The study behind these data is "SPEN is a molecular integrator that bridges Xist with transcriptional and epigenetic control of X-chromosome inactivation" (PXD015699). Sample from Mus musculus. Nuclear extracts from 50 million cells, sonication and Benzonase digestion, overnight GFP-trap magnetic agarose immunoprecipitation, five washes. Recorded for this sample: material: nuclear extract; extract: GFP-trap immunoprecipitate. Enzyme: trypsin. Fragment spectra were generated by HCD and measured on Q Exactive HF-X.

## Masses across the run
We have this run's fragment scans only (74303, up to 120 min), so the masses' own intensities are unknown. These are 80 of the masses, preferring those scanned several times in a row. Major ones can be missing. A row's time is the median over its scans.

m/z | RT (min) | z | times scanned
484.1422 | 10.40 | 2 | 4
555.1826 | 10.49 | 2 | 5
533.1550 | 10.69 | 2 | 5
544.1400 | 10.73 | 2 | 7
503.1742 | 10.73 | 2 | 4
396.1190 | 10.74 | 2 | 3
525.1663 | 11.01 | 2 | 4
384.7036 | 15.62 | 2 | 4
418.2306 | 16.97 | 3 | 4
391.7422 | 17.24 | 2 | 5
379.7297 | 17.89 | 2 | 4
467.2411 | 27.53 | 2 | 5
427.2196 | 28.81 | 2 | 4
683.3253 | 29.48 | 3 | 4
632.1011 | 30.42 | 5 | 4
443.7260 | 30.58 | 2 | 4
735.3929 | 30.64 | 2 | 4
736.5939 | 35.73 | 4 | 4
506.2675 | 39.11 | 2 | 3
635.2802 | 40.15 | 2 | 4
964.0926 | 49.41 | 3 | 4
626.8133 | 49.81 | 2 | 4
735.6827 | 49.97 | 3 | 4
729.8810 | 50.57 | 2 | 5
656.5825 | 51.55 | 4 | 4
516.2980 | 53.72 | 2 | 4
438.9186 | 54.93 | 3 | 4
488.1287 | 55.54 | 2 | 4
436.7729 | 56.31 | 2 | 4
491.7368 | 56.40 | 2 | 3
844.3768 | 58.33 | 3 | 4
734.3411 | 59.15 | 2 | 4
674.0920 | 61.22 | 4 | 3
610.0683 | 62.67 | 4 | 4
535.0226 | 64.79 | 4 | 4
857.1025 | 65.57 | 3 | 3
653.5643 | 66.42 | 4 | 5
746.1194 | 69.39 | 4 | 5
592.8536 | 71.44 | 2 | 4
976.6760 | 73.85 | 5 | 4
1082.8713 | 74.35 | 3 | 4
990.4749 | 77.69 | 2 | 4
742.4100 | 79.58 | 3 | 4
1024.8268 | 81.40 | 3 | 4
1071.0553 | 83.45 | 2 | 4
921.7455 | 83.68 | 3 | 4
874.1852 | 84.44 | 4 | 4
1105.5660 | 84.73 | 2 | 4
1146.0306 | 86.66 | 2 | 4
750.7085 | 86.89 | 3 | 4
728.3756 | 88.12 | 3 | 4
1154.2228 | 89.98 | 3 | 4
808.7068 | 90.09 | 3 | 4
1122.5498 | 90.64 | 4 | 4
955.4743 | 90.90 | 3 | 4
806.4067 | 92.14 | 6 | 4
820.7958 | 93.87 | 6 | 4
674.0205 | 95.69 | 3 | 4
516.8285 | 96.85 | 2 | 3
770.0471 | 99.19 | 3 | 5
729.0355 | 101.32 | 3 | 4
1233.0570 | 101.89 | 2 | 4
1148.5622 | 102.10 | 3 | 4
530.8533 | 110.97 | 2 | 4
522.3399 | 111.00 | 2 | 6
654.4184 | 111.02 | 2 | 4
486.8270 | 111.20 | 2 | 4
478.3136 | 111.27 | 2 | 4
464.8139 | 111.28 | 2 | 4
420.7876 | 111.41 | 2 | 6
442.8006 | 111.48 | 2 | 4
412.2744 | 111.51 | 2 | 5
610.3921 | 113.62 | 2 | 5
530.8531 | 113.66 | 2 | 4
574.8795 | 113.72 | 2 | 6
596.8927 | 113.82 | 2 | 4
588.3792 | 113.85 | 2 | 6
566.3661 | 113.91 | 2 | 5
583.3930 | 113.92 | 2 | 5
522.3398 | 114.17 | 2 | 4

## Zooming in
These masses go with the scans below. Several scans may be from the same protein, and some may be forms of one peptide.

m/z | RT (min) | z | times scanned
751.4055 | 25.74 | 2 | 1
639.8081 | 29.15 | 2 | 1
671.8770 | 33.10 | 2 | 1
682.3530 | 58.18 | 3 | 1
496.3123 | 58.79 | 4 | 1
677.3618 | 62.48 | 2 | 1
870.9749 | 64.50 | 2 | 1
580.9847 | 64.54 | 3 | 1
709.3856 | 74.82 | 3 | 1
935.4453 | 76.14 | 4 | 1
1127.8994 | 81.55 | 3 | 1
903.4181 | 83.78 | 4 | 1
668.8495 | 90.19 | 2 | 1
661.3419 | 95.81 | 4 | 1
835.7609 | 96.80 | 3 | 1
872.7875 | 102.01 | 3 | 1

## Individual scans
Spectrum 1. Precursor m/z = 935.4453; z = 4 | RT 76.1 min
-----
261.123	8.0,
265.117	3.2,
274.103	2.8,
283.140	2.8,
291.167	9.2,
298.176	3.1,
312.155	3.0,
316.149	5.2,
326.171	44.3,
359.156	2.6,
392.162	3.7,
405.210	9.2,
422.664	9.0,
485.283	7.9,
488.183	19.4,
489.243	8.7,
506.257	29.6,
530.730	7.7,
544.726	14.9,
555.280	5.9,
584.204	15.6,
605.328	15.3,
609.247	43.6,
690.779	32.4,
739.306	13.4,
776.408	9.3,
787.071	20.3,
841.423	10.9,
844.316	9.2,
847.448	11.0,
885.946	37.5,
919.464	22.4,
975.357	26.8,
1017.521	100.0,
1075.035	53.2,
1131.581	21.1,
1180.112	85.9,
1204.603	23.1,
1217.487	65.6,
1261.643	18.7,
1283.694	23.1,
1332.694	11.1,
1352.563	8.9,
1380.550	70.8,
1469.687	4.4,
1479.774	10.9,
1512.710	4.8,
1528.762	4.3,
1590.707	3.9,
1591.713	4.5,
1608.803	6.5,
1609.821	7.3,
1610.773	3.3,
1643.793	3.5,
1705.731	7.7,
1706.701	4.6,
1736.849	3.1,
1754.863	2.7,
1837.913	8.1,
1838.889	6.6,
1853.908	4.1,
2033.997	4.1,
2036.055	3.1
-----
Ions assigned: nothing assigned
Suggested sequence: unknown

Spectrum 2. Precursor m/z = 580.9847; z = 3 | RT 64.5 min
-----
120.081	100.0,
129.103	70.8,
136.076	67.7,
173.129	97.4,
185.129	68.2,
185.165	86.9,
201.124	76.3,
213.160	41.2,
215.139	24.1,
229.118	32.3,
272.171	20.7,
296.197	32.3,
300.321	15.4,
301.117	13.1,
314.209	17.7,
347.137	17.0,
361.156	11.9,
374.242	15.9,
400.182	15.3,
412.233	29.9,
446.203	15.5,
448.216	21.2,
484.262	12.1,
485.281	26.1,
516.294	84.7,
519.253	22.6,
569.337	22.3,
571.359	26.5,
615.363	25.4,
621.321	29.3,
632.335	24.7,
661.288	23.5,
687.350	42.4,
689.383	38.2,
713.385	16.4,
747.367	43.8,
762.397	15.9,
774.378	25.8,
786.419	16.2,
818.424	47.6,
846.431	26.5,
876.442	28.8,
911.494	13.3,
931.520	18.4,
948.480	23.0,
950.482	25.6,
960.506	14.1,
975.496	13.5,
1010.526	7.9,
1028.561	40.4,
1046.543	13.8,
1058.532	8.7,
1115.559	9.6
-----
Ions assigned:
374.24  y3 +NLK
689.38  y6 +SEV
818.42  y7 +E
931.52  y8 +I
1028.56  y9 +P
201.12  b2 +TV
713.39  b7
129.10  y1-H2O
762.40  y14-NH3++
173.13  a2
301.12  int EGN
400.18  int VEGN
Suggested sequence: TVVEGNIPIESEVNLK
Confidence in the match: 90%
Other contenders: none close

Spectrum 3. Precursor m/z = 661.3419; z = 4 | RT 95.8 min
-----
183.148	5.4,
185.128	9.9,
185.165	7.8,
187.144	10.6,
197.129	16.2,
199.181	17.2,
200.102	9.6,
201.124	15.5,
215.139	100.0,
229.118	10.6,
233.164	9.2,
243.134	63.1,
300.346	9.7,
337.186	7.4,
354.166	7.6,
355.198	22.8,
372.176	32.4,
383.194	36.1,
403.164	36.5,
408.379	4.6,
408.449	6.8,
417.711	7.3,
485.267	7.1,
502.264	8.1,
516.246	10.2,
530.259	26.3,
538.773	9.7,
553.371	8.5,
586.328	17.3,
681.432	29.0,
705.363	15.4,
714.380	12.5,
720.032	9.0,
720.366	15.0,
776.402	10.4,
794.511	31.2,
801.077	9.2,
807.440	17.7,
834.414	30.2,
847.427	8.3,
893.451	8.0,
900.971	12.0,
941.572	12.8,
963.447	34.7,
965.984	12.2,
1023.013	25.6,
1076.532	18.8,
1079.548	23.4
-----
Ions assigned:
705.36  y6
834.41  y7 +E
417.71  y7++
963.45  y8 +E
1076.53  y9 +L
538.77  y9++
900.97  y16++
1023.01  y18++ +DE
1079.55  y19++ +L
720.03  y19+++
243.13  b2 +LE
372.18  b3 +E
485.27  b4 +I
530.26  y9-NH3++
354.17  b3-H2O
215.14  a2
185.13  int LA
200.10  int AQ
201.12  int LD-CO
229.12  int LD
720.37  y19+++ isotope
Suggested sequence: LEEILDEANRLAAQLEECALKDR
Confidence in the match: 90%
Other contenders: none close

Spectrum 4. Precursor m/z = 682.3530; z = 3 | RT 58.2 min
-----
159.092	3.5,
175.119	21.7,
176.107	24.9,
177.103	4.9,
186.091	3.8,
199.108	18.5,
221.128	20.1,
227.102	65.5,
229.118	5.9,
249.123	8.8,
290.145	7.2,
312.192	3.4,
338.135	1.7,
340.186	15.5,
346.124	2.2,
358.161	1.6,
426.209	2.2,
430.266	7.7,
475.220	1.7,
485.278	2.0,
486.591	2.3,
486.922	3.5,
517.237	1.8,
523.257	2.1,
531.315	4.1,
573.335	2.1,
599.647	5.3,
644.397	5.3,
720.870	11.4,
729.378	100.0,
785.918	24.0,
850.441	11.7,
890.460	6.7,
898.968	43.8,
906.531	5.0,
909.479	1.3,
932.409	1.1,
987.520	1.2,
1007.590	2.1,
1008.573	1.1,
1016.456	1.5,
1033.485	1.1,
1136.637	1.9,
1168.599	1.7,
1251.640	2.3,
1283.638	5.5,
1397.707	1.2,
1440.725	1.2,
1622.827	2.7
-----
Ions assigned:
175.12  y1 +R
290.15  y2 +D
1033.49  y8
729.38  y12++
785.92  y13++ +I
850.44  y14++ +E
898.97  y15++ +P
599.65  y15+++
249.12  b2 +FT
475.22  b4 +PE
1016.46  y8-NH3
1440.73  y12-NH3
720.87  y12-NH3++
890.46  y15-NH3++
221.13  a2
199.11  int TP
227.10  int PE
312.19  int IPT
340.19  int PEI
Suggested sequence: FTPEIPTLLYHGTREDR
Confidence in the match: 90%
Other contenders: none close

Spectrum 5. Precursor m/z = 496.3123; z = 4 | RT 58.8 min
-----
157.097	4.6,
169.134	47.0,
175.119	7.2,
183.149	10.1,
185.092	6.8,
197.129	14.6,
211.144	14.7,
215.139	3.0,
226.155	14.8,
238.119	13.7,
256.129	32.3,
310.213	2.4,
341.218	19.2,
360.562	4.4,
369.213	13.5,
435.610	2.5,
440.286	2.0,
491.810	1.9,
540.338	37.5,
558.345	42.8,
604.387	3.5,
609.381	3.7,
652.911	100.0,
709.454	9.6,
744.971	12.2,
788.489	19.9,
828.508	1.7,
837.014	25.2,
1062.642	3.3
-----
Ions assigned:
175.12  y1 +R
491.81  y9++
540.34  y10++ +P
360.56  y10+++
604.39  y11++ +K
652.91  y12++ +P
435.61  y12+++
709.45  y13++ +I
744.97  y14++ +A
788.49  y15++ +S
837.01  y16++ +P
558.35  y16+++
211.14  b2 +LP
310.21  b3 +V
1062.64  y10-NH3
828.51  y16-NH3++
183.15  a2
157.10  int PS-CO
169.13  int PV-CO
185.09  int PS
197.13  int PV
226.16  int PK
238.12  int PSA-H2O
256.13  int PSA
369.21  int PSAI
Suggested sequence: LPVPSAIPKPATRVPLIGR
Confidence in the match: 99%
Other contenders: none close

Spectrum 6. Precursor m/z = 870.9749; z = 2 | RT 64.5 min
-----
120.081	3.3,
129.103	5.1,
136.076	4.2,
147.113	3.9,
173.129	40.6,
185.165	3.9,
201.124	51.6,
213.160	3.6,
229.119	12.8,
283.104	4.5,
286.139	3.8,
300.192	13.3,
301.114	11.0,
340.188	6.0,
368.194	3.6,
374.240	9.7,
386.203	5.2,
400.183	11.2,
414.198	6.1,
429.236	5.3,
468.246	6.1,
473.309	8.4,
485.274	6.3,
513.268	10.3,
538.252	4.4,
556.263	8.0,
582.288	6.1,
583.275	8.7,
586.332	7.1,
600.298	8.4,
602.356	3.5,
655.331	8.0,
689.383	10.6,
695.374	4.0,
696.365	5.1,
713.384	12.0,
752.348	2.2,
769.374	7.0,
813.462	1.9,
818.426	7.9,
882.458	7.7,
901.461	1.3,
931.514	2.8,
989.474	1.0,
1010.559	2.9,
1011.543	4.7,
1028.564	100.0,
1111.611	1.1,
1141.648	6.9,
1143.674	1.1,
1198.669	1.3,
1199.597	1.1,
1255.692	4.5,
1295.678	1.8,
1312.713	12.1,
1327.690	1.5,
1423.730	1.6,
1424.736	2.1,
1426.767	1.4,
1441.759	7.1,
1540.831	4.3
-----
The same neutral mass as scan 2, in a different charge state and at about the same time. Shared peaks include scan 2's b2, b7, y3, y6, y7, y8 and y9.
Ions assigned:
147.11  y1 +K
374.24  y3 +NL
473.31  y4 +V
602.36  y5 +E
689.38  y6 +S
818.43  y7 +E
931.51  y8 +I
1028.56  y9 +P
1141.65  y10 +I
1255.69  y11 +N
1312.71  y12 +G
1441.76  y13 +E
1540.83  y14 +V
201.12  b2 +TV
300.19  b3 +V
429.24  b4 +E
600.30  b6 +GN
713.38  b7 +I
129.10  y1-H2O
1010.56  y9-H2O
1011.54  y9-NH3
1295.68  y12-NH3
1424.74  y13-NH3
468.25  b5-H2O
582.29  b6-H2O
583.28  b6-NH3
695.37  b7-H2O
173.13  a2
229.12  int VE
283.10  int EGN-H2O
286.14  int VEG
301.11  int EGN
340.19  int PIE
400.18  int VEGN
414.20  int EGNI
556.26  int PIESE
655.33  int PIESEV
Suggested sequence: TVVEGNIPIESEVNLK
Confidence in the match: 99%
Other contenders: none close

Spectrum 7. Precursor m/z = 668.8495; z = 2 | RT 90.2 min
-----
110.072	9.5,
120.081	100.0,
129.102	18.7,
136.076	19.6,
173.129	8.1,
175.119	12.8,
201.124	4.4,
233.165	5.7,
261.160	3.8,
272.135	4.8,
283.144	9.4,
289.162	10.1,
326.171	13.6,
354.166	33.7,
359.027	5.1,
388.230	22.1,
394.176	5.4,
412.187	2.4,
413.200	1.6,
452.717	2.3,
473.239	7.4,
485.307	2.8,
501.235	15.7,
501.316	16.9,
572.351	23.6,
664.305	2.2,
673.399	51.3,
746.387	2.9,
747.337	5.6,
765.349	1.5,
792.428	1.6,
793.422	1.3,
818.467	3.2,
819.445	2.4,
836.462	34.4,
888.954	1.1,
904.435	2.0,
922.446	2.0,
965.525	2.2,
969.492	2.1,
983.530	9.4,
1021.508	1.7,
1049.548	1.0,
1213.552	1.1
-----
Ions assigned:
175.12  y1 +R
289.16  y2 +N
388.23  y3 +V
501.32  y4 +I
572.35  y5 +A
673.40  y6 +T
836.46  y7 +Y
983.53  y8 +F
354.17  b3 +[Gln->pyro-Glu]-QEI
501.24  b4 +F
664.31  b5 +Y
765.35  b6 +T
272.14  y2-NH3
965.53  y8-H2O
747.34  b6-H2O
326.17  a3
473.24  a4
233.17  int IF-CO
261.16  int IF
394.18  int FYT-H2O
412.19  int FYT
120.08  immonium F
136.08  immonium Y
Suggested sequence: [Gln->pyro-Glu]-QEIFYTAIVNR
Confidence in the match: 99%
Other contenders: none close

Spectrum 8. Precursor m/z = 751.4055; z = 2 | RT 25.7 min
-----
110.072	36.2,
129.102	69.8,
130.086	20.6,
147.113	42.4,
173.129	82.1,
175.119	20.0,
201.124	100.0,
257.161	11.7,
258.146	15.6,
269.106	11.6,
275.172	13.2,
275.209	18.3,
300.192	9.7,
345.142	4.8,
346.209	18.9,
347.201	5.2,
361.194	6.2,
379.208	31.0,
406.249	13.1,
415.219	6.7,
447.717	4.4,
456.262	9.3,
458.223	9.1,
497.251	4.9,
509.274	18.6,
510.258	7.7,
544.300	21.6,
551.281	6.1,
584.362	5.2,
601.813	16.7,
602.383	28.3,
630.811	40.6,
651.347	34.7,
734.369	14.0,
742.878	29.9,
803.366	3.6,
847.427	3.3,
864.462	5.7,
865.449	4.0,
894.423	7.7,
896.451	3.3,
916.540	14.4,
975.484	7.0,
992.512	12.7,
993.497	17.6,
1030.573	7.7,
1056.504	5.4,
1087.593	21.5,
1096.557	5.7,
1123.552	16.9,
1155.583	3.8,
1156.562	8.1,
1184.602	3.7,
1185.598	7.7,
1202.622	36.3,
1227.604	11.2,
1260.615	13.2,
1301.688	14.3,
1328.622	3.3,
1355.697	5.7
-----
Ions assigned:
147.11  y1 +K
275.21  y2 +K
406.25  y3 +M
1030.57  y9
1087.59  y10 +G
544.30  y10++
1202.62  y11 +D
601.81  y11++
1301.69  y12 +V
651.35  y12++
201.12  b2 +SL
300.19  b3 +V
415.22  b4 +D
1096.56  b11
1227.60  b12 +M
1355.70  b13 +K
129.10  y1-H2O
130.09  y1-NH3
1184.60  y11-H2O
1185.60  y11-NH3
173.13  a2
258.15  int EK
456.26  int KPVM
Suggested sequence: SLVDGNGEKPVMKK
Confidence in the match: 99%
Other contenders: none close

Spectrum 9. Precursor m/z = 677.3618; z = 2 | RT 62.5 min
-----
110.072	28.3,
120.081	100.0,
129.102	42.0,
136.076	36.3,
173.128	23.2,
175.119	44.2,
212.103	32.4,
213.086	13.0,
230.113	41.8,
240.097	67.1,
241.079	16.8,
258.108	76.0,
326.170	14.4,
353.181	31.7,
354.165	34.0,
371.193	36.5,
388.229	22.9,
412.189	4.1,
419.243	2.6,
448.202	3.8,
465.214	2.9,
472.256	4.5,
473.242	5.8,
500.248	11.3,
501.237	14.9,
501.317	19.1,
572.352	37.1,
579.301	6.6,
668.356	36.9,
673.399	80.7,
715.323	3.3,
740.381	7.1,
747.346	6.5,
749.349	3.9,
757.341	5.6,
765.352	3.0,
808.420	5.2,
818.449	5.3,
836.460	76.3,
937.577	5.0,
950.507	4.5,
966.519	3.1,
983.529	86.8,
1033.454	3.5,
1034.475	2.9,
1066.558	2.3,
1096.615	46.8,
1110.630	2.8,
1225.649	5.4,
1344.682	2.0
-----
Relative to scan 7, this peptide measures about 17.02 Da heavier. The peaks in common include scan 7's y1, y3, y4, y5, y6, y7 and y8. Moved by the same mass: scan 7's b3 to 371.19.
Ions assigned:
175.12  y1 +R
388.23  y3 +VN
501.32  y4 +I
572.35  y5 +A
673.40  y6 +T
836.46  y7 +Y
983.53  y8 +F
1096.62  y9 +I
1225.65  y10 +E
258.11  b2 +QE
371.19  b3 +I
818.45  y7-H2O
240.10  b2-H2O
241.08  b2-NH3
353.18  b3-H2O
354.17  b3-NH3
500.25  b4-H2O
501.24  b4-NH3
765.35  b6-NH3
230.11  a2
668.36  prec-H2O++
412.19  int FYT
120.08  immonium F
136.08  immonium Y
Suggested sequence: QEIFYTAIVNR
Confidence in the match: 99%
Other contenders: none close

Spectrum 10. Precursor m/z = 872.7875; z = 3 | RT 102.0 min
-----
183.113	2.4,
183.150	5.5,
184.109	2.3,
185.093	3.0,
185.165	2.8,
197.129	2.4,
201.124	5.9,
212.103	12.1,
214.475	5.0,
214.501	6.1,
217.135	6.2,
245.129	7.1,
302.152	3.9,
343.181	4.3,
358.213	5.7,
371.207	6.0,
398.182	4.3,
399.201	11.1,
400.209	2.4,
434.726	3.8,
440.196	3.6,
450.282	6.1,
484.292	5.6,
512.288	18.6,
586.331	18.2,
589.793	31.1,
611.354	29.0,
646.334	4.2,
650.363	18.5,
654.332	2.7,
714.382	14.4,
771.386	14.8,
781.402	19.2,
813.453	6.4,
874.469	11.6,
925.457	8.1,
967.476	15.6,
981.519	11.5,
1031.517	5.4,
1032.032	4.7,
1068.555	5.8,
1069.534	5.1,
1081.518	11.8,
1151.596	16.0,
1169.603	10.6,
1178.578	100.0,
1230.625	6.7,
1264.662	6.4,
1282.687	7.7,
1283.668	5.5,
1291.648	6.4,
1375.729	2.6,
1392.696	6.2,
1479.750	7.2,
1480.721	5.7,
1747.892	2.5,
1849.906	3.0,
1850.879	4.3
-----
Ions assigned:
450.28  y3 +FKR
650.36  y5 +AE
781.40  y6 +M
967.48  y7 +W
1081.52  y8 +N
1178.58  y9 +P
589.79  y9++
1291.65  y10 +L
646.33  y10++
1392.70  y11 +T
1479.75  y12 +S
1849.91  y16
925.46  y16++
1031.52  y18++ +LV
1230.63  y22++
217.14  y3-NH3++
183.11  int LS-H2O
184.11  int PN-CO
197.13  int VP
201.12  int LS
212.10  int PN
245.13  int PF
302.15  int GPF
358.21  int PFL
398.18  int PNW
399.20  int PGPF
512.29  int PGPFL
611.35  int PGPFLV
Suggested sequence: GVPGPFLVCGPLSTLPNWMAEFKR
Confidence in the match: 99%
Other contenders: none close

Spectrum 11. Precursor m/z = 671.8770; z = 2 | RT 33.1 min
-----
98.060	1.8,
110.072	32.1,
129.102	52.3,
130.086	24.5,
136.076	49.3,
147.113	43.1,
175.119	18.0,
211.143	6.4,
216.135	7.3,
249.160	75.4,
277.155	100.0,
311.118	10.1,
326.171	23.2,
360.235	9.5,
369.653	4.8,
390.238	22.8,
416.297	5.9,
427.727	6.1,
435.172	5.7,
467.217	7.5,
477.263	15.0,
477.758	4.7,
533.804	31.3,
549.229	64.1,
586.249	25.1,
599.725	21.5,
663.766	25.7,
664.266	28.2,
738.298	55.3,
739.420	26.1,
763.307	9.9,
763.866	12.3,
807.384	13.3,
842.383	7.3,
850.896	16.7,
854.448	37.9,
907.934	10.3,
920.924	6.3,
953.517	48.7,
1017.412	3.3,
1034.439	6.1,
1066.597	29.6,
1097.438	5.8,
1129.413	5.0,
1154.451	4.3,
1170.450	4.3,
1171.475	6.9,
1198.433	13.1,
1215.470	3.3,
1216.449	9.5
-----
Ions assigned:
147.11  y1 +K
416.30  y3 +RI
739.42  y6 +EGH
854.45  y7 +D
427.73  y7++
953.52  y8 +V
477.26  y8++
1066.60  y9 +I
533.80  y9++
277.16  b2 +YL
390.24  b3 +I
129.10  y1-H2O
130.09  y1-NH3
249.16  a2
110.07  immonium H
136.08  immonium Y
Suggested sequence: YLIVDEGHRIK
Confidence in the match: 99%
Other contenders: none close

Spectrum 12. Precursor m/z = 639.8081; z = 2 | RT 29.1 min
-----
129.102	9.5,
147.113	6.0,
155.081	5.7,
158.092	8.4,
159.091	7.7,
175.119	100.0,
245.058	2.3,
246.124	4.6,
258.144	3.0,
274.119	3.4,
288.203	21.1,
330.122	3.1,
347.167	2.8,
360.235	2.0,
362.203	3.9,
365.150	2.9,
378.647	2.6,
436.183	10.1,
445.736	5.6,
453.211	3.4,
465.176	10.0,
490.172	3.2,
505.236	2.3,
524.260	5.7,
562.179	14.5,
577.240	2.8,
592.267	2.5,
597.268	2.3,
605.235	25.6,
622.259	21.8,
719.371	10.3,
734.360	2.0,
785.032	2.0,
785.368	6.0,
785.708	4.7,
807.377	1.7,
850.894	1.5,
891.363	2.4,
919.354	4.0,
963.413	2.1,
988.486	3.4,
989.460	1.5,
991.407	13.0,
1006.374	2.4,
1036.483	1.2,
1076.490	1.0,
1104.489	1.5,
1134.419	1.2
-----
Ions assigned:
175.12  y1 +R
288.20  y2 +I
734.36  y6
445.74  y7++ +R
274.12  b2 +SW
991.41  b8
1104.49  b9 +I
158.09  y1-NH3
988.49  y8-NH3
246.12  a2
963.41  a8
1076.49  a9
159.09  immonium W
Suggested sequence: SWDRESTEIR
Confidence in the match: 95%
Other contenders: none close

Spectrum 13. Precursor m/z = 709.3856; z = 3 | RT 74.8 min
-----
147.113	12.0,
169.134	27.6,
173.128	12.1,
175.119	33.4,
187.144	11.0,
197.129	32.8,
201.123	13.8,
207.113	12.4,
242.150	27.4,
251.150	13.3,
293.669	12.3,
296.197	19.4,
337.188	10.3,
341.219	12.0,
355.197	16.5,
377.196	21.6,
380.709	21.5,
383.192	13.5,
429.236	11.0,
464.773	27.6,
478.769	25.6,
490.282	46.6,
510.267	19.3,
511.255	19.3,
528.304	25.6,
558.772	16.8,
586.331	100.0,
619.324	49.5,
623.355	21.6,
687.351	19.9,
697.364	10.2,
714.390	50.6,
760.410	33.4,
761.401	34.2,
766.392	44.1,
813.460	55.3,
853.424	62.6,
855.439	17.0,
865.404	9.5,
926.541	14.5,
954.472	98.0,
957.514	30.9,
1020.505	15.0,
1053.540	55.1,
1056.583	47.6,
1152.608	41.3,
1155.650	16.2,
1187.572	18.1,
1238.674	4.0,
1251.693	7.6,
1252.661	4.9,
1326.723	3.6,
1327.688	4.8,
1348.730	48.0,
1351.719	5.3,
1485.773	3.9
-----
Ions assigned:
175.12  y1 +R
377.20  y3 +AM
490.28  y4 +I
619.32  y5 +E
766.39  y6 +F
853.42  y7 +S
954.47  y8 +T
1053.54  y9 +V
1152.61  y10 +V
1348.73  y12 +PV
383.19  b4-NH3
510.27  b5-H2O
511.26  b5-NH3
623.36  b6-H2O
760.41  b7-H2O
761.40  b7-NH3
380.71  b7-H2O++
429.24  b8-H2O++
957.51  b9-NH3
478.77  b9-H2O++
1056.58  b10-NH3
528.30  b10-H2O++
1155.65  b11-NH3
169.13  int PV-CO
173.13  int VT-CO
197.13  int PV
201.12  int VT
242.15  int LQ
251.15  int IH
296.20  int PVV
Suggested sequence: QGTLQIHPVVVTSFEIAMR
Confidence in the match: 99%
Other contenders: none close

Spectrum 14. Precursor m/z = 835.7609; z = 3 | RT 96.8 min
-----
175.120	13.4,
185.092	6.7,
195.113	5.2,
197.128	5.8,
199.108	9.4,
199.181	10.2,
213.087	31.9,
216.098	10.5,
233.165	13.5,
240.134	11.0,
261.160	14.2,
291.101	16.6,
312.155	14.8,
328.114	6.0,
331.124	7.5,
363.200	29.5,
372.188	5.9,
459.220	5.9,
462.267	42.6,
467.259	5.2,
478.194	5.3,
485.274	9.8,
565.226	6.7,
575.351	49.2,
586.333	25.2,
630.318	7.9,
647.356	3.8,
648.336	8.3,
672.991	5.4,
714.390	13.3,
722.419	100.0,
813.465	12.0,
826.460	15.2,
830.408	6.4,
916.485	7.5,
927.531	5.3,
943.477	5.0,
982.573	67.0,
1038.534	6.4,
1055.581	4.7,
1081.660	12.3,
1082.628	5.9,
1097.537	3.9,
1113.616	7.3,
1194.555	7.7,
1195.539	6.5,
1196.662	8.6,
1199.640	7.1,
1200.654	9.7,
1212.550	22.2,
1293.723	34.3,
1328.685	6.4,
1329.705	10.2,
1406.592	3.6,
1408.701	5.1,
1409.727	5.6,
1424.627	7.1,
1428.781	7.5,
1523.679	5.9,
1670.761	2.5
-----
Ions assigned:
175.12  y1 +R
363.20  y3 +ST
462.27  y4 +V
575.35  y5 +L
722.42  y6 +F
982.57  y8 +FL
1196.66  y10 +DV
1293.72  y11 +P
647.36  y11++
372.19  b3 +EKN
485.27  b4 +I
648.34  b5 +Y
1097.54  b9
1212.55  b10 +D
1424.63  b12 +PD
1523.68  b13 +V
1670.76  b14 +F
240.13  b2-H2O
467.26  b4-H2O
630.32  b5-H2O
1194.56  b10-H2O
1195.54  b10-NH3
185.09  int DP-CO
213.09  int DP
216.10  int NT
233.17  int FL-CO
261.16  int FL
312.16  int PDV
328.11  int DPD
331.12  int NTD
459.22  int PDVF
478.19  int FNTD
Suggested sequence: EKNIYSFNTDPDVFLFLVSTR
Confidence in the match: 99%
Other contenders: none close

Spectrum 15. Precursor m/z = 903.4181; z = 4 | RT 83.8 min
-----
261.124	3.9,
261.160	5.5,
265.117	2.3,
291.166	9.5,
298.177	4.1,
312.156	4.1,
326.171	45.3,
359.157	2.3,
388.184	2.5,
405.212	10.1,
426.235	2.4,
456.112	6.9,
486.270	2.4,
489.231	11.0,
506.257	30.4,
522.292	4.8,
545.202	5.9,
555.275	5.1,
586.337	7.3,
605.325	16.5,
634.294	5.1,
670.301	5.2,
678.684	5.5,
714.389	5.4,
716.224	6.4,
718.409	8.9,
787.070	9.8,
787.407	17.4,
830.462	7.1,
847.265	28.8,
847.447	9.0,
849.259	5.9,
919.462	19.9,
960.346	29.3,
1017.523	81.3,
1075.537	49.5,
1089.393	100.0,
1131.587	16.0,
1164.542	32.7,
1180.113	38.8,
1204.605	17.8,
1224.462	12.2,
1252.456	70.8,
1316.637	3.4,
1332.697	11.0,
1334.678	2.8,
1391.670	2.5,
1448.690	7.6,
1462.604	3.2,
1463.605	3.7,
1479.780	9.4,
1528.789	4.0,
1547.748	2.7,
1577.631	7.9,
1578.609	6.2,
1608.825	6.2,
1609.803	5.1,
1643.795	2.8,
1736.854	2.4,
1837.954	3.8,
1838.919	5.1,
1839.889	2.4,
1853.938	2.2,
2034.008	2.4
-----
Ions assigned: nothing assigned
Suggested sequence: no peptide assigned

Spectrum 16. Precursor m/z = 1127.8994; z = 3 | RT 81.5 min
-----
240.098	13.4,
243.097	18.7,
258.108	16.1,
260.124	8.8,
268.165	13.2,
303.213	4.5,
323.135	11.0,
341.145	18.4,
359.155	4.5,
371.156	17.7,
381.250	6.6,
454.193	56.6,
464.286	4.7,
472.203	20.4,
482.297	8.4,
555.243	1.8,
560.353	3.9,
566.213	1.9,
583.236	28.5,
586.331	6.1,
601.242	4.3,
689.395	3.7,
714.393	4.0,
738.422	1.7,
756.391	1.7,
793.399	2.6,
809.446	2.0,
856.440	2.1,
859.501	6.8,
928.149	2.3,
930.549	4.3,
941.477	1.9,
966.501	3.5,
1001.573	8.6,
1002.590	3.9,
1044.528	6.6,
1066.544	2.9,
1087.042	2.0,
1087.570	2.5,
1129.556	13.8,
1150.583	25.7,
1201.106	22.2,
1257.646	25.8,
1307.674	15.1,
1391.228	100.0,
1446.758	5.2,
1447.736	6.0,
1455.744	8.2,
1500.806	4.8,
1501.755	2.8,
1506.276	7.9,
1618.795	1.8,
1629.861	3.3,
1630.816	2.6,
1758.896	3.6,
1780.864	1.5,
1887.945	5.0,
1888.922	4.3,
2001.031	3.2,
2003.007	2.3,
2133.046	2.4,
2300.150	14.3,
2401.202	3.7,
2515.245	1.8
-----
Ions assigned:
303.21  y2 +RK
560.35  y4 +KE
689.40  y5 +E
859.50  y7 +GL
930.55  y8 +A
1001.57  y9 +A
1500.81  y13
1629.86  y14 +E
1758.90  y15 +E
1887.95  y16 +E
2001.03  y17 +L
1066.54  y18++ +M
2300.15  y20 +PA
1150.58  y20++
2401.20  y21 +T
1201.11  y21++
1257.65  y22++ +I
1391.23  y25++ +PAV
1455.74  y26++ +E
1506.28  y27++ +T
243.10  b2 +[Acetyl]-AE
371.16  b3 +Q
472.20  b4 +T
601.24  b5 +E
1446.76  y26-H2O++
454.19  b4-H2O
583.24  b5-H2O
240.10  int EQ-H2O
258.11  int EQ
268.17  int PAV
341.15  int EQT-H2O
359.16  int EQT
381.25  int PAVI
482.30  int PAVIT
Suggested sequence: [Acetyl]-AEQTEPAVITPAMLEEEEQLEAAGLEKERK
Confidence in the match: 99%
Other contenders: none close

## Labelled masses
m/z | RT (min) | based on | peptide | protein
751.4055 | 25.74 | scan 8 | SLVDGNGEKPVMKK | Hells
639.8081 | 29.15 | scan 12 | SWDRESTEIR | Hells
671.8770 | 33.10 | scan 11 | YLIVDEGHRIK | Hells
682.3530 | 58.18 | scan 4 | FTPEIPTLLYHGTREDR | Hells
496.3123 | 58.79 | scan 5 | LPVPSAIPKPATRVPLIGR | Psrc1
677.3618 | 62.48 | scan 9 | QEIFYTAIVNR | Hells
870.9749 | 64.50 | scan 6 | TVVEGNIPIESEVNLK | Hells
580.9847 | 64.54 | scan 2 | TVVEGNIPIESEVNLK | Hells
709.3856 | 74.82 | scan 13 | QGTLQIHPVVVTSFEIAMR | Hells
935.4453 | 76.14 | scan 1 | not assigned | -
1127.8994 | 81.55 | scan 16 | [Acetyl]-AEQTEPAVITPAMLEEEEQLEAAGLEKERK | Hells
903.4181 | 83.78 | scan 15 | not assigned | -
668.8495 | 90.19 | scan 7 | [Gln->pyro-Glu]-QEIFYTAIVNR | Hells
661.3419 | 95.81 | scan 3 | LEEILDEANRLAAQLEECALKDR | Psrc1
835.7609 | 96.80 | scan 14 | EKNIYSFNTDPDVFLFLVSTR | Hells
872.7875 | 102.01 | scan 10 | GVPGPFLVCGPLSTLPNWMAEFKR | Hells

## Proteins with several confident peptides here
- Scans 2, 4, 6, 7, 8, 9, 10, 11, 12, 13, 14 and 16: 10 peptides of Lymphocyte-specific helicase (Hells, Q60848). These scans cover residues 2-31, 39-48, 98-111, 252-292, 303-321, 333-343, 459-469, 527-542 and 638-658 of its 821 residues.
- Scans 3 and 5: 2 peptides of Proline/serine-rich coiled-coil protein 1 (Psrc1, Q9D0P7). These scans cover residues 74-96 and 244-262 of its 329 residues.